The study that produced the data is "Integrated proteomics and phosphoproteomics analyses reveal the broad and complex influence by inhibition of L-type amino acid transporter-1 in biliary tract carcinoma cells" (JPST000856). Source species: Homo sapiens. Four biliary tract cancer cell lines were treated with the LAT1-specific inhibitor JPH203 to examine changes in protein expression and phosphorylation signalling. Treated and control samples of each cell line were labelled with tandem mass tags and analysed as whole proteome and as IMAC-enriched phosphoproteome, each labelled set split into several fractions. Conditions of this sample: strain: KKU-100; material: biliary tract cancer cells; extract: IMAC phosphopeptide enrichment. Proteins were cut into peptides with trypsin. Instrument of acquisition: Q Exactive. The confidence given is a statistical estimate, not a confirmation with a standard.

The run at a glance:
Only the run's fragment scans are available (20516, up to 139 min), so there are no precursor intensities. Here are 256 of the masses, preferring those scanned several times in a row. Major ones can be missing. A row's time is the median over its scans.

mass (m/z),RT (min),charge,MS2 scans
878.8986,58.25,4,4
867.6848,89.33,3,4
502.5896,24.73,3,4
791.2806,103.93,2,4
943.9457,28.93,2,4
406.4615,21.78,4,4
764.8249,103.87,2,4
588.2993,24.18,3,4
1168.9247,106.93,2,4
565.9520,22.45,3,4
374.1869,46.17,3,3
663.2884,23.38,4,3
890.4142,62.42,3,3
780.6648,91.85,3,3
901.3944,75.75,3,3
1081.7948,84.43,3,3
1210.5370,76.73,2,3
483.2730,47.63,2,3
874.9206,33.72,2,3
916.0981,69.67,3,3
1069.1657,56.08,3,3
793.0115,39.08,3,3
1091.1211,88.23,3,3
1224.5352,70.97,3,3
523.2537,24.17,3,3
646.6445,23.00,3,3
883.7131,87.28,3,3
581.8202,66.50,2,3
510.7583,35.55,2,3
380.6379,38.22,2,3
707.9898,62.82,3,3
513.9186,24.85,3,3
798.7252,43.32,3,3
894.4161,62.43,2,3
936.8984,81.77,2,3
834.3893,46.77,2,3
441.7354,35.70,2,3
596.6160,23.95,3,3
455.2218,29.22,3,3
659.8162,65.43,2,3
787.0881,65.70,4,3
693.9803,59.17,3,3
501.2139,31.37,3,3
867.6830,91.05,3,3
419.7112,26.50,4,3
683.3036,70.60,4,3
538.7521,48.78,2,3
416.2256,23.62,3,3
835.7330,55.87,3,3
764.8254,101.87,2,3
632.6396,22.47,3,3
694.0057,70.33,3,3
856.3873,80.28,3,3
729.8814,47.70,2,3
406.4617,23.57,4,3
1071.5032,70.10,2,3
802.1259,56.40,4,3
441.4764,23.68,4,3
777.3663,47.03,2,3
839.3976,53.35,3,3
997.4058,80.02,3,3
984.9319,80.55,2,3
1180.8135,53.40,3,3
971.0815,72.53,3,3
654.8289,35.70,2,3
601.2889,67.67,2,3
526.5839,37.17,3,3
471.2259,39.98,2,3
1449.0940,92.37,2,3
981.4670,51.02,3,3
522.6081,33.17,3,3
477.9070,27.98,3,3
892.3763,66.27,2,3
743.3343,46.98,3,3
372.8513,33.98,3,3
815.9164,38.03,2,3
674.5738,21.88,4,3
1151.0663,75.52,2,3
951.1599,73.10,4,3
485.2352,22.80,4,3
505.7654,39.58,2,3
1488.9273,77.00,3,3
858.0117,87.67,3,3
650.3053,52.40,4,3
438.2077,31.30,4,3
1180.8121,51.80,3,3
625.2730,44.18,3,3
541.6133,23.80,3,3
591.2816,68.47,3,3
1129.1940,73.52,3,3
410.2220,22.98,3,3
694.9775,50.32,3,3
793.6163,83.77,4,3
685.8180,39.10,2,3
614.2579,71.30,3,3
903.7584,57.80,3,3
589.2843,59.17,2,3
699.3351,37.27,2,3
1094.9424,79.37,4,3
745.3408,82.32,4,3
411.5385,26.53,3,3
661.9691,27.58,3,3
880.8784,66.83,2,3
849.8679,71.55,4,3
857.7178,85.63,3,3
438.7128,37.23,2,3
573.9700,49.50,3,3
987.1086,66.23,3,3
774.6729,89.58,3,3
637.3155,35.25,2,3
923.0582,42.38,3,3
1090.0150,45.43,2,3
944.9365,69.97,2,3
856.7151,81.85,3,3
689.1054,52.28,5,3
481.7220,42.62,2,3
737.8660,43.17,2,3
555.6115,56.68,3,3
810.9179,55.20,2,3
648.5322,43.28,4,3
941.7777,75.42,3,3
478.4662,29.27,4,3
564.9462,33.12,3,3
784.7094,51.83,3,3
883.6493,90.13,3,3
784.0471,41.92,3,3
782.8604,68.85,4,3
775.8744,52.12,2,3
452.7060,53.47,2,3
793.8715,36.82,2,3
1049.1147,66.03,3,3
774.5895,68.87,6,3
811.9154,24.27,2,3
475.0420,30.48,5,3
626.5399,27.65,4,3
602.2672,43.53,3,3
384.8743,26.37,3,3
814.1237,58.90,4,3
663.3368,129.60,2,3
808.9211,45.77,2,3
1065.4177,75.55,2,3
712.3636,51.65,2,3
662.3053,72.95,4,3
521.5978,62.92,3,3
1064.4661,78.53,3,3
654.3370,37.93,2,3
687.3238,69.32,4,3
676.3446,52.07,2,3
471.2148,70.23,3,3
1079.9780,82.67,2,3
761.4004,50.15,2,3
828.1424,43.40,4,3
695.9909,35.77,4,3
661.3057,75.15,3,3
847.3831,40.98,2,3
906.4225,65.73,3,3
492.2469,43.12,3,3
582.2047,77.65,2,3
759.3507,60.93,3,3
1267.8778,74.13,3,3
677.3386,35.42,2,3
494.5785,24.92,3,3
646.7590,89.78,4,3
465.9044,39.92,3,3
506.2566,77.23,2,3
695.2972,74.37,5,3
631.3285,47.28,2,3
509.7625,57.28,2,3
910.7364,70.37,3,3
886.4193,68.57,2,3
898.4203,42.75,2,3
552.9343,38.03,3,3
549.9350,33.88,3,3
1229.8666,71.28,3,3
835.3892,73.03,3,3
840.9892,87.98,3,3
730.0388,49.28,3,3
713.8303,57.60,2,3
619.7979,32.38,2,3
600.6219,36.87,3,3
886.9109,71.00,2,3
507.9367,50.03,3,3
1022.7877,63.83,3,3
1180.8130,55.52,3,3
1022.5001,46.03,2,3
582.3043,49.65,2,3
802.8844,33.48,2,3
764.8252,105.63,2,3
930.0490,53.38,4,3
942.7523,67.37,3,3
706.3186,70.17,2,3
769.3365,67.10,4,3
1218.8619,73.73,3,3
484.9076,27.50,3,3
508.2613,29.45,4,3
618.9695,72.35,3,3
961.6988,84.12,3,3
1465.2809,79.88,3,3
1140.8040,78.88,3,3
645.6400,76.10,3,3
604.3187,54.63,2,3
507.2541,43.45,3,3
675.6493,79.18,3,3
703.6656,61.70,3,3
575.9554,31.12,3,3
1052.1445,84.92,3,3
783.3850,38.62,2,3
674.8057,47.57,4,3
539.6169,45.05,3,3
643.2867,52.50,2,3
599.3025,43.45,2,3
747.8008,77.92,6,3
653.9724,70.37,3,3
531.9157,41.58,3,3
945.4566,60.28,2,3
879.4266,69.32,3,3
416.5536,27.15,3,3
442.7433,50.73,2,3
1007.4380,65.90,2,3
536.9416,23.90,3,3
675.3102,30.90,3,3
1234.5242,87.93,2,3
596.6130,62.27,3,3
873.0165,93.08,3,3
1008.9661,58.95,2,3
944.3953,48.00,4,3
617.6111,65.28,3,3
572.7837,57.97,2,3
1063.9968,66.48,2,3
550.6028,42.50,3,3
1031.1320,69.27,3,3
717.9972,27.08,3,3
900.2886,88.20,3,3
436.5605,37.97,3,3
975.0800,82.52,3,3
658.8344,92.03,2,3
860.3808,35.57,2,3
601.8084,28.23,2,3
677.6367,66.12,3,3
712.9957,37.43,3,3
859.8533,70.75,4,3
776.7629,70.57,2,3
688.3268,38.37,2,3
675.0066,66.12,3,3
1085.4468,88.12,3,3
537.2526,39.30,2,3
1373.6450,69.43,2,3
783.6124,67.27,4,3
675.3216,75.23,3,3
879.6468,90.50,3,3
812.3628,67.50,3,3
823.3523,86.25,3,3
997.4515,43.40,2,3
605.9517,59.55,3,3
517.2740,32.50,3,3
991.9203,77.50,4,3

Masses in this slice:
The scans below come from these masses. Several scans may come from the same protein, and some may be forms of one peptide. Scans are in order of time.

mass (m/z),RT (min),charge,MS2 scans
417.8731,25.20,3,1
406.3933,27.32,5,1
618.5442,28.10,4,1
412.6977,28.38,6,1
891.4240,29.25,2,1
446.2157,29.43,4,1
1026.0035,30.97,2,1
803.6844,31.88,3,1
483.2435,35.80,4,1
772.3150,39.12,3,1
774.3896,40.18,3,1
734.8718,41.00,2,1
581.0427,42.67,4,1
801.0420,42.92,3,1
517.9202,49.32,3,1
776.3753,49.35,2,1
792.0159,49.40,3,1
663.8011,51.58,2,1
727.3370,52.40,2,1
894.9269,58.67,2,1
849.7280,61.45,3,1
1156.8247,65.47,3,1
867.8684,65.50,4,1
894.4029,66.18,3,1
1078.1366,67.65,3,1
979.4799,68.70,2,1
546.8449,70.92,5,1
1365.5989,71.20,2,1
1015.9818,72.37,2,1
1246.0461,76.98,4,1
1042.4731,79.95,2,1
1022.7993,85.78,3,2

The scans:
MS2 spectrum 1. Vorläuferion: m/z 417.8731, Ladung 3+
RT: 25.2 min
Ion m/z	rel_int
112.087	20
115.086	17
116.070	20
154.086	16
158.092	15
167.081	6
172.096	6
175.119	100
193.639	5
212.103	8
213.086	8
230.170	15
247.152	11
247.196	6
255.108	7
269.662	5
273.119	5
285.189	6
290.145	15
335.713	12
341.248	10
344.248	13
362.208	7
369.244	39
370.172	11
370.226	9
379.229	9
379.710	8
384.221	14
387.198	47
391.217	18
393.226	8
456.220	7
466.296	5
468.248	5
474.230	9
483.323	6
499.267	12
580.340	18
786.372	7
Fragment annotation: 175.119 (y1), 290.145 (y2), 387.198 (y3), 193.639 (b1^2), 483.323 (b2), 158.092 (y1-NH3), 273.119 (y2-NH3), 370.172 (y3-NH3), 456.220 (y4-H3PO4), 466.296 (b2-NH3), 580.340 (b3-NH3), 384.221 (b5-H3PO4^2), 212.103 (int. PN), 213.086 (int. PD), 112.087 (R-NH3 immonium), 230.170 (whole tag)
Call: [+229.1629]-RPNTS[+79.9663]PDR, 80%; or [+229.1629]-RPNT[+79.9663]SPDR, 20%
Same sequence; the site is what is uncertain.
Source protein: Zinc finger CCCH domain-containing protein 18 (ZC3H18, Q86VM9)

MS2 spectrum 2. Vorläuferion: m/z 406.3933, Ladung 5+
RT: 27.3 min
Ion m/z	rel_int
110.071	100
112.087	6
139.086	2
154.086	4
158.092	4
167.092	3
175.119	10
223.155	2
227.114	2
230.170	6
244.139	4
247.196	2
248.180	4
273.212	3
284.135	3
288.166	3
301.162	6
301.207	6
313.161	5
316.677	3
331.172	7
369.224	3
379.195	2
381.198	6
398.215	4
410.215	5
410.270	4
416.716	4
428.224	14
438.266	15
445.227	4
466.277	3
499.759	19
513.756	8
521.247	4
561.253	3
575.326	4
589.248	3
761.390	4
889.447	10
Fragment annotation: 175.119 (y1), 301.207 (b1), 438.266 (b2), 575.326 (b3), 288.166 (b3^2), 316.677 (b4^2), 761.390 (b5), 381.198 (b5^2), 416.716 (b6^2), 889.447 (b7), 445.227 (b7^2), 513.756 (b8^2), 158.092 (y1-NH3), 244.139 (y2-H3PO4), 331.172 (y3-H3PO4), 428.224 (y4-H3PO4), 561.253 (y9-H2O^2), 273.212 (a1), 410.270 (a2), 110.071 (H immonium), 112.087 (R-NH3 immonium), 230.170 (whole tag)
Call: [+229.1629]-AHHGEAGHHLPEPSS[+79.9663]R, 80%; or [+229.1629]-AHHGEAGHHLPEPS[+79.9663]SR, 20%
Same sequence; the site is what is uncertain.
Source protein: Stanniocalcin-2 (STC2, O76061)

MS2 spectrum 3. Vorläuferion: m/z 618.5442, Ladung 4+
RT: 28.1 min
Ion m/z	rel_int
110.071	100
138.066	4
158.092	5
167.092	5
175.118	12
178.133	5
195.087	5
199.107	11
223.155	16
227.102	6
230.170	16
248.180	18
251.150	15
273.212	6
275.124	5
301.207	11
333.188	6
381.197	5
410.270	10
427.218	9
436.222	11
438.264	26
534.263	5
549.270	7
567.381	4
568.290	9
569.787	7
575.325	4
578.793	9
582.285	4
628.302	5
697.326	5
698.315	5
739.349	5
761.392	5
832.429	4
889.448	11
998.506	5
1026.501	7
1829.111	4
Fragment annotation: 175.118 (y1), 333.188 (y3), 301.207 (b1), 438.264 (b2), 575.325 (b3), 761.392 (b5), 381.197 (b5^2), 832.429 (b6), 889.448 (b7), 1026.501 (b8), 582.285 (b9^2), 158.092 (y1-NH3), 549.270 (y10-H3PO4^2), 436.222 (b7-H2O^2), 273.212 (a1), 410.270 (a2), 998.506 (a8), 167.092 (int. HG-CO), 195.087 (int. HG), 199.107 (int. PE-CO), 223.155 (int. HL-CO), 227.102 (int. PE), 251.150 (int. HL), 275.124 (int. HH), 110.071 (H immonium), 230.170 (whole tag)
Call: [+229.1629]-AHHGEAGHHLPEPS[+79.9663]SRETGR, 50%; or [+229.1629]-AHHGEAGHHLPEPSS[+79.9663]RETGR, 45%
Same sequence; the site is what is uncertain.
Source protein: Stanniocalcin-2 (STC2, O76061)

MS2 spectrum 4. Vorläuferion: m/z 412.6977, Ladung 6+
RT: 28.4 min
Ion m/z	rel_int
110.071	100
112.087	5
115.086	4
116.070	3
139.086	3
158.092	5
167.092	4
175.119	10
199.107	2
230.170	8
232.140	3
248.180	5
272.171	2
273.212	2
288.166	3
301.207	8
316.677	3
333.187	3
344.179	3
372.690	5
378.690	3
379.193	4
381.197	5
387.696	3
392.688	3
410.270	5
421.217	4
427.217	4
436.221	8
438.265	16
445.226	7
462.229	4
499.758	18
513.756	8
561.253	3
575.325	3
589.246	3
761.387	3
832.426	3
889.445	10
Fragment annotation: 175.119 (y1), 232.140 (y2), 333.187 (y3), 462.229 (y4), 301.207 (b1), 438.265 (b2), 575.325 (b3), 288.166 (b3^2), 316.677 (b4^2), 761.387 (b5), 381.197 (b5^2), 832.426 (b6), 889.445 (b7), 445.226 (b7^2), 513.756 (b8^2), 158.092 (y1-NH3), 344.179 (y6-H3PO4^2), 387.696 (y7-H3PO4^2), 436.221 (b7-H2O^2), 273.212 (a1), 410.270 (a2), 110.071 (H immonium), 112.087 (R-NH3 immonium), 230.170 (whole tag)
Call: [+229.1629]-AHHGEAGHHLPEPSS[+79.9663]RETGR, 75%; or [+229.1629]-AHHGEAGHHLPEPS[+79.9663]SRETGR, 25%
Same sequence; the site is what is uncertain.
Source protein: Stanniocalcin-2 (STC2, O76061)

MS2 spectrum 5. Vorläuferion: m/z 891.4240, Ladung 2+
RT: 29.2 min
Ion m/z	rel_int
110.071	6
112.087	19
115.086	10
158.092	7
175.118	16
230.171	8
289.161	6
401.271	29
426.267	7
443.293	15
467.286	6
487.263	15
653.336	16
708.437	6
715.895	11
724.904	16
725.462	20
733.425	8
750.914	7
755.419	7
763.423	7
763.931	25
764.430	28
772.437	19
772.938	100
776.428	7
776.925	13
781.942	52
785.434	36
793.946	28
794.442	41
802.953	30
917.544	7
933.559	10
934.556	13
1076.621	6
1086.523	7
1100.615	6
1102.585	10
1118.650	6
Fragment annotation: 175.118 (y1), 289.161 (y3), 487.263 (y5), 443.293 (b2), 158.092 (y1-NH3), 653.336 (y7-H3PO4), 426.267 (b2-NH3), 933.559 (b7-H3PO4), 467.286 (b7-H3PO4^2), 112.087 (R-NH3 immonium), 230.171 (whole tag)
Call: [+229.1629]-GRPARPS[+79.9663]PS[+79.9663]PTGGR, 90%
Source protein: Centrosomal protein CCDC61 (CCDC61, Q9Y6R9)

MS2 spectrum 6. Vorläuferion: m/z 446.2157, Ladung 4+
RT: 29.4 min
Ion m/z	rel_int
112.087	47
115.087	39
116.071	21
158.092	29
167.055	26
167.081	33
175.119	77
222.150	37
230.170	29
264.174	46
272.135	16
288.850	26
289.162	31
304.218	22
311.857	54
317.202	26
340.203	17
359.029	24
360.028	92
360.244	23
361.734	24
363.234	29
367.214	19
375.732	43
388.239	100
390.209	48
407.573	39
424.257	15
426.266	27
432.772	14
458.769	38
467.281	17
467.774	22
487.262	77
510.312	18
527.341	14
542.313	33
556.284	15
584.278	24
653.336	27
The same neutral mass as scan 5, in a different charge state and at about the same time. Recurring here: that scan's y1, y3 and y5.
Fragment annotation: 175.119 (y1), 289.162 (y3), 390.209 (y4), 487.262 (y5), 222.150 (b2^2), 432.772 (b6^2), 288.850 (b6^3), 158.092 (y1-NH3), 272.135 (y3-NH3), 556.284 (y6-H3PO4), 653.336 (y7-H3PO4), 426.266 (b2-NH3), 375.732 (b5-NH3^2), 424.257 (b6-NH3^2), 467.281 (b7-H3PO4^2), 112.087 (R-NH3 immonium), 230.170 (whole tag)
Call: [+229.1629]-GRPARPS[+79.9663]PS[+79.9663]PTGGR, 99%
Source protein: Centrosomal protein CCDC61 (CCDC61, Q9Y6R9)

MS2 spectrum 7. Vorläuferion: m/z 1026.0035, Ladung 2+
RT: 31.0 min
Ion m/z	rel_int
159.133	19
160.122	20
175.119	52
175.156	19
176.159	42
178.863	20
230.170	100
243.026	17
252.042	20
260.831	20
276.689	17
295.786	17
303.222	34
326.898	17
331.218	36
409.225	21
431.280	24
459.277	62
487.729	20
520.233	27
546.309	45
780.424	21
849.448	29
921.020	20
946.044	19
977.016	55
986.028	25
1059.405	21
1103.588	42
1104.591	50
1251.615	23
Fragment annotation: 175.119 (y1), 520.233 (y4), 1103.588 (y7), 331.218 (b1), 459.277 (b2), 546.309 (b3), 780.424 (b5), 849.448 (b6-H3PO4), 303.222 (a1), 431.280 (a2), 230.170 (whole tag), 1104.591 (y7 isotope)
Call: [+229.1629]-TQSPHS[+79.9663]PK[+229.1629]EESER via the M+1 peak, 99%
Source protein: Rho GTPase-activating protein 21 (ARHGAP21, Q5T5U3)

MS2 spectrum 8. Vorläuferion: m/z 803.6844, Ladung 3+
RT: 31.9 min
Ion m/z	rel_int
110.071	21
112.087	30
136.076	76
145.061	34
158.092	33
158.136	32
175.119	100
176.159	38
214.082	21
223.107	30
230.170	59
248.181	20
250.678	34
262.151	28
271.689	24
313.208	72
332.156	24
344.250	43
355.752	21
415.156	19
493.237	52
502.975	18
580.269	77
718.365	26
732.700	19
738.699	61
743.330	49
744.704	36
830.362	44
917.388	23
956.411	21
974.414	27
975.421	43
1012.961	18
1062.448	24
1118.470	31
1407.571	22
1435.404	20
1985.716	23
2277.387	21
Fragment annotation: 175.119 (y1), 262.151 (y2), 493.237 (y5), 580.269 (y6), 743.330 (y7), 830.362 (y8), 917.388 (y9), 974.414 (y10), 1118.470 (y12), 271.689 (b2^2), 158.092 (y1-NH3), 332.156 (y3-NH3), 956.411 (y10-H2O), 313.208 (b3-H3PO4^2), 145.061 (int. SG), 112.087 (R-NH3 immonium), 136.076 (Y immonium), 230.170 (whole tag)
Call: [+229.1629]-RRT[+79.9663]LSGSGS[+79.9663]GSGSSYSGSSSR, 40%; or [+229.1629]-RRT[+79.9663]LSGS[+79.9663]GSGSGSSYSGSSSR, 20%; or [+229.1629]-RRT[+79.9663]LS[+79.9663]GSGSGSGSSYSGSSSR, 15%; or [+229.1629]-RRTLS[+79.9663]GSGS[+79.9663]GSGSSYSGSSSR, 5%
Same sequence; the site is what is uncertain.
Source protein: Zinc finger CCCH domain-containing protein 18 (ZC3H18, Q86VM9), if the peptide is right

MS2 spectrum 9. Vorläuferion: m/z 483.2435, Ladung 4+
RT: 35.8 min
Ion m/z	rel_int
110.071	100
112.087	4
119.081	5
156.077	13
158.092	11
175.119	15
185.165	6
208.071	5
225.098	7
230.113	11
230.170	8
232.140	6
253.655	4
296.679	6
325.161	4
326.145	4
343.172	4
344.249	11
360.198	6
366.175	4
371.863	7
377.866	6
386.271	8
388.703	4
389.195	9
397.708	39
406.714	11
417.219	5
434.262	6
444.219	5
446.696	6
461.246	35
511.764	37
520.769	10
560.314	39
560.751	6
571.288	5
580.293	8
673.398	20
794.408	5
Fragment annotation: 175.119 (y1), 232.140 (y2), 360.198 (y3), 461.246 (y4), 560.314 (y5), 673.398 (y6), 386.271 (b1), 446.696 (b5^2), 560.751 (b7^2), 158.092 (y1-NH3), 343.172 (y3-NH3), 444.219 (y4-NH3), 253.655 (b2-NH3^2), 296.679 (b3-H2O^2), 794.408 (b5-H3PO4), 397.708 (b5-H3PO4^2), 511.764 (b7-H3PO4^2), 580.293 (b8-H3PO4^2), 225.098 (int. HS), 230.113 (int. TQ), 366.175 (int. IN[+0.9840]H), 110.071 (H immonium), 112.087 (R-NH3 immonium), 230.170 (whole tag)
Call: [+229.1629]-RHSS[+79.9663]DIN[+0.9840]HLVTQGR, 90%
Source protein: Formin-binding protein 1-like (FNBP1L, Q5T0N5)

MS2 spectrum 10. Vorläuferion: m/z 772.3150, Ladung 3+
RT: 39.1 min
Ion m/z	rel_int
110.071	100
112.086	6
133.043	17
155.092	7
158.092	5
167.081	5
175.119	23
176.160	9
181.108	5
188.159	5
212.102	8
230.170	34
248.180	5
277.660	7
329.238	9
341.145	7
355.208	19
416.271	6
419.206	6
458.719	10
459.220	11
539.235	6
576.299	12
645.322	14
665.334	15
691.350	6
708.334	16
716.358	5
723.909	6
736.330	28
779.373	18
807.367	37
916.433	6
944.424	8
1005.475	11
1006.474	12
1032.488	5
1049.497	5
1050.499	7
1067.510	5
Fragment annotation: 175.119 (y1), 419.206 (y3), 329.238 (b1), 416.271 (b2), 576.299 (b3), 736.330 (b4), 807.367 (b5), 944.424 (b6), 158.092 (y1-NH3), 355.208 (y3-CH4SO), 708.334 (a4), 779.373 (a5), 916.433 (a6), 212.102 (int. PN), 341.145 (int. PNE), 110.071 (H immonium), 112.086 (R-NH3 immonium), 133.043 (C(cam) immonium), 230.170 (whole tag)
Call: [+229.1629]-VSC[+57.0215]C[+57.0215]AHC[+57.0215]PNEPSTS[+79.9663]PM[+15.9949]R, 60%; or [+229.1629]-VSC[+57.0215]C[+57.0215]AHC[+57.0215]PNEPS[+79.9663]TSPM[+15.9949]R, 30%; or [+229.1629]-VSC[+57.0215]C[+57.0215]AHC[+57.0215]PNEPST[+79.9663]SPM[+15.9949]R, 10%
Same sequence; the site is what is uncertain.
Source protein: Meiosis regulator and mRNA stability factor 1 (MARF1, Q9Y4F3)

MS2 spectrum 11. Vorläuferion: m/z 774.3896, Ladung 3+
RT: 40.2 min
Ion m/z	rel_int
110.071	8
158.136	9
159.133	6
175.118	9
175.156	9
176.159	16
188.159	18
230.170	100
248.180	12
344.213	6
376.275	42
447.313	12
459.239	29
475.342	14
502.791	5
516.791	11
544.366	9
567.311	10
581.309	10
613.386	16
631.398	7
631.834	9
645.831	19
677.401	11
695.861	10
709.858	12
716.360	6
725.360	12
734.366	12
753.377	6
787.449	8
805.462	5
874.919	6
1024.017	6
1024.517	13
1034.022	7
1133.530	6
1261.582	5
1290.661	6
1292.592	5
Fragment annotation: 376.275 (y1), 475.342 (y2), 344.213 (b1), 459.239 (b2), 516.791 (b5^2), 581.309 (b6^2), 1290.661 (b7), 645.831 (b7^2), 709.858 (b8^2), 753.377 (b9^2), 544.366 (y3-H3PO4), 631.398 (y4-H3PO4), 805.462 (y6-H3PO4), 874.919 (b12-H3PO4^2), 230.170 (whole tag)
Call: [+229.1629]-NDK[+229.1629]SEEEQSSSS[+79.9663]VK[+229.1629], 85%; or [+229.1629]-NDK[+229.1629]SEEEQSSS[+79.9663]SVK[+229.1629], 10%
Same sequence; the site is what is uncertain.
Source protein: Heterogeneous nuclear ribonucleoproteins C1/C2 (HNRNPC, P07910)

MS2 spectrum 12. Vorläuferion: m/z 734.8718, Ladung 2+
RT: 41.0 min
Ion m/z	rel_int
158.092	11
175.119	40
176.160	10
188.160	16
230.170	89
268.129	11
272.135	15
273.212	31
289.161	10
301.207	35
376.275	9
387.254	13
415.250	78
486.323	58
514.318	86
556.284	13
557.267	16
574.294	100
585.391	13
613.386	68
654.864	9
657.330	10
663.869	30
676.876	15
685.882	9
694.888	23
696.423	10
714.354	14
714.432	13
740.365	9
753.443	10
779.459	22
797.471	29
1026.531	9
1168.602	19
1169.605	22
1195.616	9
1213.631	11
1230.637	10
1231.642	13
Fragment annotation: 175.119 (y1), 289.161 (y2), 574.294 (y5), 301.207 (b1), 415.250 (b2), 514.318 (b3), 613.386 (b4), 714.432 (b5), 158.092 (y1-NH3), 272.135 (y2-NH3), 556.284 (y5-H2O), 557.267 (y5-NH3), 657.330 (y6-H3PO4), 696.423 (b5-H2O), 797.471 (b6-H3PO4), 273.212 (a1), 387.254 (a2), 486.323 (a3), 585.391 (a4), 685.882 (prec-H3PO4^2), 230.170 (whole tag)
Call: [+229.1629]-ANVVTT[+79.9663]PSTNR, 98%
Source protein: Isoform 6 of Ankyrin repeat and KH domain-containing protein 1 (ANKHD1, Q8IWZ3-6) (or a close relative)

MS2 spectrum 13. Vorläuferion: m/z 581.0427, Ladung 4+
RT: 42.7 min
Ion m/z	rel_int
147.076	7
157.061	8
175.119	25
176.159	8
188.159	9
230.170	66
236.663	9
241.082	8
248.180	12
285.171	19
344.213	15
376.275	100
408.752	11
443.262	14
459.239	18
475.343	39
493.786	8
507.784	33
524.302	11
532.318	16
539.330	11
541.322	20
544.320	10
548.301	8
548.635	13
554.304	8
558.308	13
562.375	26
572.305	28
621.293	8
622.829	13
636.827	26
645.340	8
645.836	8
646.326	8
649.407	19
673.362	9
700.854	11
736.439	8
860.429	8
The same neutral mass as scan 11, in a different charge state, but 2 min later. A modification may sit on another residue here, which would move the fragments between the two sites. Shared peaks include that scan's b1, b2, y1 and y2.
Fragment annotation: 376.275 (y1), 475.343 (y2), 562.375 (y3), 649.407 (y4), 736.439 (y5), 344.213 (b1), 459.239 (b2), 408.752 (b3^2), 621.293 (b6^2), 443.262 (b4-H3PO4^2), 507.784 (b5-H3PO4^2), 572.305 (b6-H3PO4^2), 636.827 (b7-H3PO4^2), 700.854 (b8-H3PO4^2), 230.170 (whole tag)
Call: [+229.1629]-NDK[+229.1629]S[+79.9663]EEEQSSSSVK[+229.1629], 99%
Source protein: Heterogeneous nuclear ribonucleoproteins C1/C2 (HNRNPC, P07910)

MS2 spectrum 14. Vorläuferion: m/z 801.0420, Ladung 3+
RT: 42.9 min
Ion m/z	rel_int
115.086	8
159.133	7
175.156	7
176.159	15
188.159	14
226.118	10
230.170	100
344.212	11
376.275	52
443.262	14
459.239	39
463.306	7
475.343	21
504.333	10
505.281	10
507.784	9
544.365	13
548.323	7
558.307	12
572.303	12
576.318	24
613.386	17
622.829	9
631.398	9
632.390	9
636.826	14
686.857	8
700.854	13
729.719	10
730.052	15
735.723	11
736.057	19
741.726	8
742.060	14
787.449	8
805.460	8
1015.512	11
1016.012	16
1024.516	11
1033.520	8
Compared with scan 11, this peptide measures about 79.96 Da heavier. Shared peaks include that scan's b1, b2, y1 and y2.
Fragment annotation: 376.275 (y1), 475.343 (y2), 344.212 (b1), 459.239 (b2), 544.365 (y3-H3PO4), 631.398 (y4-H3PO4), 805.460 (y6-H3PO4), 443.262 (b4-H3PO4^2), 507.784 (b5-H3PO4^2), 572.303 (b6-H3PO4^2), 636.826 (b7-H3PO4^2), 700.854 (b8-H3PO4^2), 230.170 (whole tag)
Call: [+229.1629]-NDK[+229.1629]S[+79.9663]EEEQSSSS[+79.9663]VK[+229.1629], 85%; or [+229.1629]-NDK[+229.1629]S[+79.9663]EEEQSSS[+79.9663]SVK[+229.1629], 10%
Same sequence; the site is what is uncertain.
Source protein: Heterogeneous nuclear ribonucleoproteins C1/C2 (HNRNPC, P07910)

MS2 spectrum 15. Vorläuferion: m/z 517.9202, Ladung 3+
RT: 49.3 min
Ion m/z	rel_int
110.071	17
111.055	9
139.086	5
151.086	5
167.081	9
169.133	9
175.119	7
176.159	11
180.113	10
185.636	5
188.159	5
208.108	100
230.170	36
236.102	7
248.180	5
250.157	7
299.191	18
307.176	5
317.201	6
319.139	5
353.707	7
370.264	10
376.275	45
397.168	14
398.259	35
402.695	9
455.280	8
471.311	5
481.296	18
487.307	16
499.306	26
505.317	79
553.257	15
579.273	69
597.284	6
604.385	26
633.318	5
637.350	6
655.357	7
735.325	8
Fragment annotation: 376.275 (y1), 505.317 (y2), 604.385 (y3), 397.168 (b1), 597.284 (b3), 487.307 (y2-H2O), 398.259 (b2-H3PO4), 499.306 (b3-H3PO4), 579.273 (b3-H2O), 230.170 (whole tag)
Call: [+229.1629]-S[+79.9663]VTSS[+79.9663]PVEK[+229.1629], 90%; or [+229.1629]-S[+79.9663]VTS[+79.9663]SPVEK[+229.1629], 10%
Same sequence; the site is what is uncertain.
Source protein: Meiosis regulator and mRNA stability factor 1 (MARF1, Q9Y4F3)

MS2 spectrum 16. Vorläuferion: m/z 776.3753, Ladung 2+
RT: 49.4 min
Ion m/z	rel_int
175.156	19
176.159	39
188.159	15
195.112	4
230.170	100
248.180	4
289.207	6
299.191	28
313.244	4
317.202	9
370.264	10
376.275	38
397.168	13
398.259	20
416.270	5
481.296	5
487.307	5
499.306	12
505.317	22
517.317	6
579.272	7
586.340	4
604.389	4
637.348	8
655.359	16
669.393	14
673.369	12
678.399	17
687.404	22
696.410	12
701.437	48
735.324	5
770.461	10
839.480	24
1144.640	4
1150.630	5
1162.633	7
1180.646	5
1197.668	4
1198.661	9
Same neutral mass as scan 15, at another charge and at about the same time. A modification may sit on another residue here, which would move the fragments between the two sites. Shared peaks include scan 15's y1, y2 and y3.
Fragment annotation: 376.275 (y1), 505.317 (y2), 604.389 (y3), 701.437 (y4), 317.202 (b1), 416.270 (b2), 517.317 (b3), 487.307 (y2-H2O), 770.461 (y5-H3PO4), 398.259 (b2-H2O), 499.306 (b3-H2O), 586.340 (b4-H3PO4), 289.207 (a1), 230.170 (whole tag)
Call: [+229.1629]-SVTS[+79.9663]S[+79.9663]PVEK[+229.1629], 80%; or [+229.1629]-S[+79.9663]VTSS[+79.9663]PVEK[+229.1629], 15%; or [+229.1629]-SVT[+79.9663]SS[+79.9663]PVEK[+229.1629], 5%
Same sequence; the site is what is uncertain.
Source protein: Meiosis regulator and mRNA stability factor 1 (MARF1, Q9Y4F3)

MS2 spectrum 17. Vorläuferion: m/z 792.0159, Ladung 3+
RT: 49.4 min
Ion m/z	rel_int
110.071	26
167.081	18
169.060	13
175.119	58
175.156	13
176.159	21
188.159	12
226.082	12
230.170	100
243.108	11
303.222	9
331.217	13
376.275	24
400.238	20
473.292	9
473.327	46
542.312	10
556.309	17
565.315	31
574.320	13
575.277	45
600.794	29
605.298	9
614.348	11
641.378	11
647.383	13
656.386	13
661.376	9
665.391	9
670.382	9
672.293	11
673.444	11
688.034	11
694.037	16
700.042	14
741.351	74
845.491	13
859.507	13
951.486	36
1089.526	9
Fragment annotation: 175.119 (y1), 575.277 (y5), 331.217 (b1), 741.351 (y7-H3PO4), 951.486 (y9-H3PO4), 400.238 (b2-H3PO4), 303.222 (a1), 661.376 (int. SK[+229.1629]ES), 230.170 (whole tag)
Call: [+229.1629]-TS[+79.9663]SK[+229.1629]ESS[+79.9663]PIPS[+79.9663]PTSDR, 25%; or [+229.1629]-TSSK[+229.1629]ES[+79.9663]S[+79.9663]PIPS[+79.9663]PTSDR, 10%; or [+229.1629]-TSS[+79.9663]K[+229.1629]ESS[+79.9663]PIPS[+79.9663]PTSDR, 10%; or [+229.1629]-TS[+79.9663]SK[+229.1629]ES[+79.9663]SPIPS[+79.9663]PTSDR, 5%
Same sequence; the site is what is uncertain.
Source protein: Spectrin beta chain, non-erythrocytic 1 (SPTBN1, Q01082), if the peptide is right

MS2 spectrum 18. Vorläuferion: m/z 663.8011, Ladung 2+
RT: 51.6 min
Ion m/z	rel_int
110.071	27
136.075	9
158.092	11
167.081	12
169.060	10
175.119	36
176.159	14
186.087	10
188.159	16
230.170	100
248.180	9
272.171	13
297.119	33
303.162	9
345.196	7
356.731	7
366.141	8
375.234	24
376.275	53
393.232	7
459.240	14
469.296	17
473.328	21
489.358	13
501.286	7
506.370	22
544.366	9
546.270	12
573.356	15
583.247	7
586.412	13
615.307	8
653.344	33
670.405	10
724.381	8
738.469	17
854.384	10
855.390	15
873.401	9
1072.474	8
Fragment annotation: 175.119 (y1), 375.234 (y3), 393.232 (b1), 158.092 (y1-NH3), 854.384 (b5-H3PO4), 136.075 (Y immonium), 230.170 (whole tag)
Call: [+229.1629]-YNS[+79.9663]YDISR, 85%
Source protein: DENN domain-containing protein 5B (DENND5B, Q6ZUT9)

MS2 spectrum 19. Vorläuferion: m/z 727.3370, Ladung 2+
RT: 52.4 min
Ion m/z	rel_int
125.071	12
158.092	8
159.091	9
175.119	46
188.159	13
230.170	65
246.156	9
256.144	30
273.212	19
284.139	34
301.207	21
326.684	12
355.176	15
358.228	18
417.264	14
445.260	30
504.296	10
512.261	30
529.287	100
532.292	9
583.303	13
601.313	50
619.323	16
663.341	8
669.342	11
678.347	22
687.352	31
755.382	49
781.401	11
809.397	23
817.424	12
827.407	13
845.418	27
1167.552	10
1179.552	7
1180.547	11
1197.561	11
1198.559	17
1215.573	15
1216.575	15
Fragment annotation: 175.119 (y1), 246.156 (y2), 529.287 (y4), 755.382 (y6), 301.207 (b1), 358.228 (b2), 445.260 (b3), 532.292 (b4), 158.092 (y1-NH3), 512.261 (y4-NH3), 601.313 (b5-H3PO4), 827.407 (b7-H3PO4), 273.212 (a1), 417.264 (a3), 504.296 (a4), 678.347 (prec-H3PO4^2), 256.144 (int. PW-CO), 284.139 (int. PW), 355.176 (int. PWA), 159.091 (W immonium), 230.170 (whole tag)
Call: [+229.1629]-AGSSS[+79.9663]PEPWAR, 98%
Source protein: Myb-related transcription factor, partner of profilin (MYPOP, Q86VE0)

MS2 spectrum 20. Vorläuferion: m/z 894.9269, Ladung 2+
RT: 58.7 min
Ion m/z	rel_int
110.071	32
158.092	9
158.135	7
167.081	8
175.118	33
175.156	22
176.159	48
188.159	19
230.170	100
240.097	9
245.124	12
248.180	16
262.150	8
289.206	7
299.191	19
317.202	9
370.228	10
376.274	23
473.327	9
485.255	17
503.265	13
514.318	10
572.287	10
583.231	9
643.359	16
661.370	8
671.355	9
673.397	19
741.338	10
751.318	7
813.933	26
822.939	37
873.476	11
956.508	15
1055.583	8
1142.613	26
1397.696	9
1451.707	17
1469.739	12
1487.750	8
Fragment annotation: 175.118 (y1), 262.150 (y2), 673.397 (y6), 873.476 (y8), 583.231 (b3), 158.092 (y1-NH3), 245.124 (y2-NH3), 956.508 (y9-CH4SO), 1055.583 (y10-CH4SO), 1142.613 (y11-CH4SO), 370.228 (b2-H3PO4), 485.255 (b3-H3PO4), 572.287 (b4-H3PO4), 671.355 (b5-H3PO4), 751.318 (b5-H2O), 230.170 (whole tag)
Call: [+229.1629]-S[+79.9663]ADSVM[+15.9949]AEQVALSR, 90%; or [+229.1629]-SADS[+79.9663]VM[+15.9949]AEQVALSR, 5%
Same sequence; the site is what is uncertain.
Source protein: Isoform 3 of Glucose-6-phosphate 1-dehydrogenase (G6PD, P11413-3)

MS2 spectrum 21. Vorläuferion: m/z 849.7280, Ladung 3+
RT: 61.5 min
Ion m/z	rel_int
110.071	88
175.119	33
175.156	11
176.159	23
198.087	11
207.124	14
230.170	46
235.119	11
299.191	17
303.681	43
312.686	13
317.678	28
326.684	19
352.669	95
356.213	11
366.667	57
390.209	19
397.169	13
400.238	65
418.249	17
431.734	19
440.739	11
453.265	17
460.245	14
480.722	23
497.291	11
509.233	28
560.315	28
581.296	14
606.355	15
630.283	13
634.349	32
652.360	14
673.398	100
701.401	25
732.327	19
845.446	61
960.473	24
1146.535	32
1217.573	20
Fragment annotation: 175.119 (y1), 390.209 (y4), 560.315 (y6), 673.398 (y7), 845.446 (y9), 960.473 (y10), 1146.535 (y12), 1217.573 (y13), 397.169 (b1), 732.327 (b4), 366.667 (b4^2), 480.722 (b6^2), 509.233 (b7^2), 630.283 (b11^2), 400.238 (b2-H3PO4), 497.291 (b3-H3PO4), 634.349 (b4-H3PO4), 317.678 (b4-H3PO4^2), 431.734 (b6-H3PO4^2), 460.245 (b7-H3PO4^2), 581.296 (b11-H3PO4^2), 207.124 (int. PH-CO), 235.119 (int. PH), 110.071 (H immonium), 230.170 (whole tag)
Call: [+229.1629]-S[+79.9663]TPHLDGAGGGAAGEDGDLGLGSAR, 95%
Source protein: Leucine-rich repeat and fibronectin type III domain-containing protein 1 (LRFN1, Q9P244)

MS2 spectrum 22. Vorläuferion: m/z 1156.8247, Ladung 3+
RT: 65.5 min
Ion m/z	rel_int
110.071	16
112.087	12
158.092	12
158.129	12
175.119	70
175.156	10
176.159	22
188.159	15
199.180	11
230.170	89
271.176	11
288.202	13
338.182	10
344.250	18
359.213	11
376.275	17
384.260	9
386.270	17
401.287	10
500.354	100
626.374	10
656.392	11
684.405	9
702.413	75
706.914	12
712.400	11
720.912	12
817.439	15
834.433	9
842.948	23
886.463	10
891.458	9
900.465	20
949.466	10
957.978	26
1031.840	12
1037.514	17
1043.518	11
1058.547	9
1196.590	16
Fragment annotation: 175.119 (y1), 288.202 (y2), 401.287 (y3), 500.354 (y4), 702.413 (y6), 817.439 (y7), 386.270 (b1), 158.092 (y1-NH3), 271.176 (y2-NH3), 384.260 (y3-NH3), 684.405 (y6-H2O), 886.463 (y8-H3PO4), 1058.547 (y10-H3PO4), 112.087 (R-NH3 immonium), 230.170 (whole tag)
Call: [+229.1629]-RM[+15.9949]ENLK[+229.1629]EEEDDDS[+79.9663]S[+79.9663]TAS[+79.9663]DSDVLIR, 80%
Source protein: Transmembrane protein 104 (TMEM104, Q8NE00), if the peptide is right

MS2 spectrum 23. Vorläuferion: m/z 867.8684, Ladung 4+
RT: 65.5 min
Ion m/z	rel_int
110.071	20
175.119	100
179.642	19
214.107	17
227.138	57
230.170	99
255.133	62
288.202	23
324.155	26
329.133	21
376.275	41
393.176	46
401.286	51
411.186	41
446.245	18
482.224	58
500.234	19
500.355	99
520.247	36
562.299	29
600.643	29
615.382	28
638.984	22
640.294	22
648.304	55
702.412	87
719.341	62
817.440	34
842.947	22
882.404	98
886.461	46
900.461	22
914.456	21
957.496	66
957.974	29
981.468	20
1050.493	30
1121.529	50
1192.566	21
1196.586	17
Fragment annotation: 175.119 (y1), 288.202 (y2), 401.286 (y3), 500.355 (y4), 615.382 (y5), 702.412 (y6), 817.440 (y7), 886.461 (y8-H3PO4), 957.496 (y9-H3PO4), 981.468 (b12-NH3^2), 230.170 (whole tag)
Call: [+229.1629]-RM[+15.9949]ENLK[+229.1629]EEEDDDS[+79.9663]S[+79.9663]TAS[+79.9663]DSDVLIR, 50%; or [+229.1629]-RM[+15.9949]ENLK[+229.1629]EEEDDDS[+79.9663]ST[+79.9663]AS[+79.9663]DSDVLIR, 25%; or [+229.1629]-RM[+15.9949]ENLK[+229.1629]EEEDDDSS[+79.9663]T[+79.9663]AS[+79.9663]DSDVLIR, 15%
Same sequence; the site is what is uncertain.
Source protein: Transmembrane protein 104 (TMEM104, Q8NE00)

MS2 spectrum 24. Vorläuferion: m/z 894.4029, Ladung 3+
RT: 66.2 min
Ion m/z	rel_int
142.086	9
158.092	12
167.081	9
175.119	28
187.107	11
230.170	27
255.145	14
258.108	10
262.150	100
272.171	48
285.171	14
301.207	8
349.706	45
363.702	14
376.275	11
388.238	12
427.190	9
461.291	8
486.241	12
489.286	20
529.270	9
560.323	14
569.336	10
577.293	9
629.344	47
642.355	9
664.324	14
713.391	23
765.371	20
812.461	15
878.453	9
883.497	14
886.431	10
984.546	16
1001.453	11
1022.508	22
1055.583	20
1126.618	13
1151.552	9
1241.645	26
Fragment annotation: 175.119 (y1), 262.150 (y2), 577.293 (y5), 664.324 (y6), 765.371 (y7), 878.453 (y8), 1022.508 (y10), 1151.552 (y11), 427.190 (b5^2), 158.092 (y1-NH3), 569.336 (b3-H3PO4), 285.171 (b3-H3PO4^2), 486.241 (b7-H3PO4^2), 230.170 (whole tag)
Call: [+229.1629]-RNS[+79.9663]EGSELSC[+57.0215]TEGSLTSSLDSR, 98%
Source protein: Rho GTPase-activating protein 21 (ARHGAP21, Q5T5U3)

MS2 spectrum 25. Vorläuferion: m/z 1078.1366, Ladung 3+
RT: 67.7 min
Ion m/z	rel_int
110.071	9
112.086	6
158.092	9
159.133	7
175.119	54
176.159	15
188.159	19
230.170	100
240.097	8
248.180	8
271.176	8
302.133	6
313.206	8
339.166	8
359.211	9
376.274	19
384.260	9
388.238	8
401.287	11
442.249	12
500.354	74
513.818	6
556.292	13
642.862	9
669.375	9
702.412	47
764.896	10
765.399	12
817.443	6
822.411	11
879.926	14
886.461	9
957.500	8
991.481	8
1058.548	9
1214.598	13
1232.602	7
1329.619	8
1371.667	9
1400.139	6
Fragment annotation: 175.119 (y1), 401.287 (y3), 500.354 (y4), 702.412 (y6), 817.443 (y7), 158.092 (y1-NH3), 271.176 (y2-NH3), 384.260 (y3-NH3), 886.461 (y8-H3PO4), 957.500 (y9-H3PO4), 1058.548 (y10-H3PO4), 442.249 (b2-CH4SO), 556.292 (b3-CH4SO), 669.375 (b4-CH4SO), 302.133 (int. SDV), 112.086 (R-NH3 immonium), 230.170 (whole tag)
Call: [+229.1629]-M[+15.9949]ENLK[+229.1629]EEEDDDS[+79.9663]STAS[+79.9663]DSDVLIR, 45%; or [+229.1629]-M[+15.9949]ENLK[+229.1629]EEEDDDSS[+79.9663]TAS[+79.9663]DSDVLIR, 40%
Same sequence; the site is what is uncertain.
Source protein: Transmembrane protein 104 (TMEM104, Q8NE00)

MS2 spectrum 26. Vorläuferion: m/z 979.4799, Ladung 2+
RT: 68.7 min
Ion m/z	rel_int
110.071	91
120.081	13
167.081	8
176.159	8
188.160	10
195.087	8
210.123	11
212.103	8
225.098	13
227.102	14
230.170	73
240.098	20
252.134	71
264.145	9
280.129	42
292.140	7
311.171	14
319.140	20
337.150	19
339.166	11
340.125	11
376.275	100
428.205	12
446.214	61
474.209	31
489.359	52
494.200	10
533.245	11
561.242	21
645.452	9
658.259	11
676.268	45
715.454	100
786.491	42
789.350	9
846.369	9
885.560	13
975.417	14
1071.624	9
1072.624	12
Fragment annotation: 376.275 (y1), 489.359 (y2), 715.454 (y4), 786.491 (y5), 885.560 (y6), 1071.624 (y8), 280.129 (b3-H3PO4), 337.150 (b4-H3PO4), 474.209 (b5-H3PO4), 561.242 (b6-H3PO4), 676.268 (b7-H3PO4), 789.350 (b8-H3PO4), 846.369 (b9-H3PO4), 975.417 (b10-H3PO4), 195.087 (int. GH), 225.098 (int. HS), 227.102 (int. PE), 292.140 (int. PGH), 340.125 (int. HSD), 494.200 (int. PGHSD), 110.071 (H immonium), 230.170 (whole tag)
Call: [+42.0106]-AS[+79.9663]PGHSDLGEVAPEIK[+229.1629], 98%
Source protein: Isoform 2 of Up-regulator of cell proliferation (URGCP, Q8TCY9-2)

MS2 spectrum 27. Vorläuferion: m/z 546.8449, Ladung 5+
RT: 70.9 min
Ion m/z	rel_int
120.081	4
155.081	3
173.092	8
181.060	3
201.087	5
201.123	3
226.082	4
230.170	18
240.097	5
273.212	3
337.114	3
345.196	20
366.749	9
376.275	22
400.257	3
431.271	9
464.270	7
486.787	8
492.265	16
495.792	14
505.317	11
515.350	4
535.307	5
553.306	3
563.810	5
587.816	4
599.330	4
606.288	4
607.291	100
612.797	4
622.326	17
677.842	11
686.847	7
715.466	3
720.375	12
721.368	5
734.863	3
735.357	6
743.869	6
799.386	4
Fragment annotation: 376.275 (y1), 366.749 (y4^2), 431.271 (y5^2), 495.792 (y6^2), 553.306 (y7^2), 345.196 (b1), 492.265 (b2), 607.291 (b3), 720.375 (b4), 515.350 (y2-NH3), 715.466 (y4-NH3), 486.787 (y6-H2O^2), 587.816 (y8-H3PO4^2), 464.270 (a2), 173.092 (int. AE-CO), 201.087 (int. AE), 201.123 (int. SL), 120.081 (F immonium), 230.170 (whole tag)
Call: [+229.1629]-DFDIAEQNES[+79.9663]S[+79.9663]DEESLRK[+229.1629], 99%
Source protein: DnaJ homolog subfamily C member 1 (DNAJC1, Q96KC8)

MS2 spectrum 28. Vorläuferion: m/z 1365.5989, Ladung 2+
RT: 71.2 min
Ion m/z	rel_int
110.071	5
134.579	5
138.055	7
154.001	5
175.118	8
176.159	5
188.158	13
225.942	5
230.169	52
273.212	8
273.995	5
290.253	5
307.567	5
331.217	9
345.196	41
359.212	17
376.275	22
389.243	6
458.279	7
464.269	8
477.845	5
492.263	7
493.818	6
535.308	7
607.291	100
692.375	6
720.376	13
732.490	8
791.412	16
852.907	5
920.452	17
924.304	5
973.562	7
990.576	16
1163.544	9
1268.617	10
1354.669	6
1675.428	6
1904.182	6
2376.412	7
The same neutral mass as scan 27, at another charge and at about the same time. Shared peaks include scan 27's b1, b2, b3, b4 and y1.
Fragment annotation: 376.275 (y1), 732.490 (y4), 990.576 (y6), 345.196 (b1), 492.263 (b2), 607.291 (b3), 720.376 (b4), 791.412 (b5), 920.452 (b6), 464.269 (a2), 692.375 (a4), 230.169 (whole tag)
Call: [+229.1629]-DFDIAEQNES[+79.9663]S[+79.9663]DEESLRK[+229.1629], 99%
Source protein: DnaJ homolog subfamily C member 1 (DNAJC1, Q96KC8)

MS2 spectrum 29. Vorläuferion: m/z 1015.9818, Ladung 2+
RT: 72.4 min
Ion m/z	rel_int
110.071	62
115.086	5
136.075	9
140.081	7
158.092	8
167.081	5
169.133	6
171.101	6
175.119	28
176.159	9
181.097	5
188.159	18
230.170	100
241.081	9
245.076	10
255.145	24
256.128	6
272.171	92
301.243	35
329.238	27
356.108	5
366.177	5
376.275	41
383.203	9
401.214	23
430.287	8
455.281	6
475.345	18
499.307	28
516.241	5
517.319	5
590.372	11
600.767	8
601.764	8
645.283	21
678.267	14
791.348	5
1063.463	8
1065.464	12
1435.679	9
Fragment annotation: 175.119 (y1), 272.171 (y2), 401.214 (y3), 516.241 (y4), 645.283 (y5), 329.238 (b1), 430.287 (b2), 517.319 (b3), 158.092 (y1-NH3), 255.145 (y2-NH3), 383.203 (y3-H2O), 499.307 (b3-H2O), 301.243 (a1), 245.076 (int. DE), 136.075 (Y immonium), 230.170 (whole tag)
Call: [+229.1629]-VTSPT[+79.9663]TYVLDEDEPR, 40%; or [+229.1629]-VTSPTT[+79.9663]YVLDEDEPR, 30%; or [+229.1629]-VTSPTTY[+79.9663]VLDEDEPR, 20%; or [+229.1629]-VTS[+79.9663]PTTYVLDEDEPR, 10%
Same sequence; the site is what is uncertain.
Source protein: Cytosolic carboxypeptidase 1 (AGTPBP1, Q9UPW5)

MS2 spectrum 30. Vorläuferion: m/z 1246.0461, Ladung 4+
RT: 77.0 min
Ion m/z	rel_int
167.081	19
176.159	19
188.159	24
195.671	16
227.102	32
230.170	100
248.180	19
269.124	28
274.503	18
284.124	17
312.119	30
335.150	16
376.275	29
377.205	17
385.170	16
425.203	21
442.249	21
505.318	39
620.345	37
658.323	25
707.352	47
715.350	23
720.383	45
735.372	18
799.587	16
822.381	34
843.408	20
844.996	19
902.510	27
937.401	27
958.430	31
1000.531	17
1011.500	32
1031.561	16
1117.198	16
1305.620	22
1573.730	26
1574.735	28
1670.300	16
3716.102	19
Fragment annotation: 376.275 (y1), 505.318 (y2), 620.345 (y3), 735.372 (y4), 844.996 (y10^2), 902.510 (y11^2), 377.205 (b1), 442.249 (b2-CH4SO), 230.170 (whole tag)
Call: [+229.1629]-M[+15.9949]ES[+79.9663]EGGADDSAEEGDLLDDDDNEDRGDDQLELIK[+229.1629]DDEK[+229.1629], 50%; or [+229.1629]-M[+15.9949]ESEGGADDS[+79.9663]AEEGDLLDDDDNEDRGDDQLELIK[+229.1629]DDEK[+229.1629], 10%
Same sequence; the site is what is uncertain.
Source protein: Heterogeneous nuclear ribonucleoproteins C1/C2 (HNRNPC, P07910), if the peptide is right

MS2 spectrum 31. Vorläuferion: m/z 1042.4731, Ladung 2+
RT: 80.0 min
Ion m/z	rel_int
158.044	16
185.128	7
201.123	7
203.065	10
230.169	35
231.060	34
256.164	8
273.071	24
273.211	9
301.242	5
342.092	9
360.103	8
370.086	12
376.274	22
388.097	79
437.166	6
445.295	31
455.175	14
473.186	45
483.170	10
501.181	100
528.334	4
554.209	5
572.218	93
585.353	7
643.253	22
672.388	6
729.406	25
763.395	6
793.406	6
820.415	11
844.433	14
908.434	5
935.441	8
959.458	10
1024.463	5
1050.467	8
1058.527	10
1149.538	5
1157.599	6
Fragment annotation: no ion series assigned
Call: no reliable match

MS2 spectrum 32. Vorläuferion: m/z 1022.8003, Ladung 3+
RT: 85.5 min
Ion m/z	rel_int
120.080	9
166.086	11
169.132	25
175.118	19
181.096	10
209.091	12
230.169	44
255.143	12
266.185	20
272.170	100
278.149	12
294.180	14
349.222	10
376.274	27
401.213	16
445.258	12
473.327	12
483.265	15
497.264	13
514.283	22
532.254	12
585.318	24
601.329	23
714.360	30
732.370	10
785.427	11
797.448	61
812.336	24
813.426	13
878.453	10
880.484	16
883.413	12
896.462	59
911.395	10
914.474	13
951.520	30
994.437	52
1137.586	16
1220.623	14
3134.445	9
Fragment annotation: 175.118 (y1), 272.170 (y2), 401.213 (y3), 601.329 (y5), 797.448 (y7), 445.258 (b2), 812.336 (b5), 911.395 (b6), 255.143 (y2-NH3), 880.484 (y8-H3PO4), 951.520 (y9-H3PO4), 1137.586 (y11-H3PO4), 514.283 (b3-H3PO4), 585.318 (b4-H3PO4), 714.360 (b5-H3PO4), 813.426 (b6-H3PO4), 914.474 (b7-H3PO4), 994.437 (b7-H2O), 883.413 (a6), 294.180 (int. PPV), 230.169 (whole tag)
Call: [+229.1629]-TNS[+79.9663]AEVTPPVLS[+79.9663]VM[+15.9949]GEAT[+79.9663]PVSIEPR, 75%; or [+229.1629]-TNS[+79.9663]AEVT[+79.9663]PPVLSVM[+15.9949]GEAT[+79.9663]PVSIEPR, 20%
Same sequence; the site is what is uncertain.
Source protein: Mitotic deacetylase-associated SANT domain protein (MIDEAS, Q6PJG2)

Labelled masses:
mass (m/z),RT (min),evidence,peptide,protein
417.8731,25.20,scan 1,[+229.1629]-RPNTS[+79.9663]PDR (site uncertain),ZC3H18
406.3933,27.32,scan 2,[+229.1629]-AHHGEAGHHLPEPSS[+79.9663]R (site uncertain),STC2
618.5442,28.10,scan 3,[+229.1629]-AHHGEAGHHLPEPS[+79.9663]SRETGR (site uncertain),STC2
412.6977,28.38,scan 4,[+229.1629]-AHHGEAGHHLPEPSS[+79.9663]RETGR (site uncertain),STC2
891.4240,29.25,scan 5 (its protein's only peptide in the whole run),[+229.1629]-GRPARPS[+79.9663]PS[+79.9663]PTGGR,CCDC61 (rests on one peptide)
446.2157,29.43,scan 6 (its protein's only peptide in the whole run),[+229.1629]-GRPARPS[+79.9663]PS[+79.9663]PTGGR,CCDC61 (rests on one peptide)
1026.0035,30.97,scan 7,[+229.1629]-TQSPHS[+79.9663]PK[+229.1629]EESER via the M+1 peak,ARHGAP21
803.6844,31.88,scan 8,[+229.1629]-RRT[+79.9663]LSGSGS[+79.9663]GSGSSYSGSSSR (only a guess),"ZC3H18, if the peptide is right"
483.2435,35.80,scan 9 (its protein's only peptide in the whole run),[+229.1629]-RHSS[+79.9663]DIN[+0.9840]HLVTQGR,FNBP1L (rests on one peptide)
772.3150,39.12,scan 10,[+229.1629]-VSC[+57.0215]C[+57.0215]AHC[+57.0215]PNEPSTS[+79.9663]PM[+15.9949]R (site uncertain),MARF1
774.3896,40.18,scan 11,[+229.1629]-NDK[+229.1629]SEEEQSSSS[+79.9663]VK[+229.1629] (site uncertain),HNRNPC
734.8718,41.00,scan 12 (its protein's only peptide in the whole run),[+229.1629]-ANVVTT[+79.9663]PSTNR,ANKHD1 (or a close relative) (rests on one peptide)
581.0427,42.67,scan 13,[+229.1629]-NDK[+229.1629]S[+79.9663]EEEQSSSSVK[+229.1629],HNRNPC
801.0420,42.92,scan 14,[+229.1629]-NDK[+229.1629]S[+79.9663]EEEQSSSS[+79.9663]VK[+229.1629] (site uncertain),HNRNPC
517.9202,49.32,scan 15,[+229.1629]-S[+79.9663]VTSS[+79.9663]PVEK[+229.1629] (site uncertain),MARF1
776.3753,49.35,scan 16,[+229.1629]-SVTS[+79.9663]S[+79.9663]PVEK[+229.1629] (site uncertain),MARF1
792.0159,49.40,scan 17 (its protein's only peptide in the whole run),[+229.1629]-TS[+79.9663]SK[+229.1629]ESS[+79.9663]PIPS[+79.9663]PTSDR (only a guess),"SPTBN1, if the peptide is right (rests on one peptide)"
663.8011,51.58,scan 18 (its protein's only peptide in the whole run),[+229.1629]-YNS[+79.9663]YDISR,DENND5B (rests on one peptide)
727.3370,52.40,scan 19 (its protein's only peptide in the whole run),[+229.1629]-AGSSS[+79.9663]PEPWAR,MYPOP (rests on one peptide)
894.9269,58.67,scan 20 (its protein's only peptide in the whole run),[+229.1629]-S[+79.9663]ADSVM[+15.9949]AEQVALSR (site uncertain),G6PD (rests on one peptide)
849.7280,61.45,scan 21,[+229.1629]-S[+79.9663]TPHLDGAGGGAAGEDGDLGLGSAR,LRFN1
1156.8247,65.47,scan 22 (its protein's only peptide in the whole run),[+229.1629]-RM[+15.9949]ENLK[+229.1629]EEEDDDS[+79.9663]S[+79.9663]TAS[+79.9663]DSDVLIR (uncertain),"TMEM104, if the peptide is right (rests on one peptide)"
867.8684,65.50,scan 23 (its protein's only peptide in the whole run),[+229.1629]-RM[+15.9949]ENLK[+229.1629]EEEDDDS[+79.9663]S[+79.9663]TAS[+79.9663]DSDVLIR (site uncertain),TMEM104 (rests on one peptide)
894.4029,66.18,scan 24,[+229.1629]-RNS[+79.9663]EGSELSC[+57.0215]TEGSLTSSLDSR,ARHGAP21
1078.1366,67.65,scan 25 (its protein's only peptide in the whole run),[+229.1629]-M[+15.9949]ENLK[+229.1629]EEEDDDS[+79.9663]STAS[+79.9663]DSDVLIR (site uncertain),TMEM104 (rests on one peptide)
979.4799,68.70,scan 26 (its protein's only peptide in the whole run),[+42.0106]-AS[+79.9663]PGHSDLGEVAPEIK[+229.1629],URGCP (rests on one peptide)
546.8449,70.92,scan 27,[+229.1629]-DFDIAEQNES[+79.9663]S[+79.9663]DEESLRK[+229.1629],DNAJC1
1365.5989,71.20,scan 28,[+229.1629]-DFDIAEQNES[+79.9663]S[+79.9663]DEESLRK[+229.1629],DNAJC1
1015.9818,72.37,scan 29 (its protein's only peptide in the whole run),[+229.1629]-VTSPT[+79.9663]TYVLDEDEPR (site uncertain),AGTPBP1 (rests on one peptide)
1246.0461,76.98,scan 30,[+229.1629]-M[+15.9949]ES[+79.9663]EGGADDSAEEGDLLDDDDNEDRGDDQLELIK[+229.1629]DDEK[+229.1629] (only a guess),"HNRNPC, if the peptide is right"
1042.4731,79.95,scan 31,unknown,-
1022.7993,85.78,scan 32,[+229.1629]-TNS[+79.9663]AEVTPPVLS[+79.9663]VM[+15.9949]GEAT[+79.9663]PVSIEPR (site uncertain),MIDEAS

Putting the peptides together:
- Scans 2, 3 and 4: 2 peptides of Stanniocalcin-2 (STC2, O76061). These scans cover residues 237-256 of its 302 residues.
- Scans 7 and 24: 2 peptides of Rho GTPase-activating protein 21 (ARHGAP21, Q5T5U3). These scans cover residues 1094-1106 and 1667-1688 of its 1958 residues.
- Scans 10, 15 and 16: 2 peptides of Meiosis regulator and mRNA stability factor 1 (MARF1, Q9Y4F3). These scans cover residues 99-115 and 712-720 of its 1742 residues.
- Scans 23 and 25: 2 peptides of Transmembrane protein 104 (TMEM104, Q8NE00). These scans cover residues 78-101 of its 496 residues. Scan 22 may belong here too.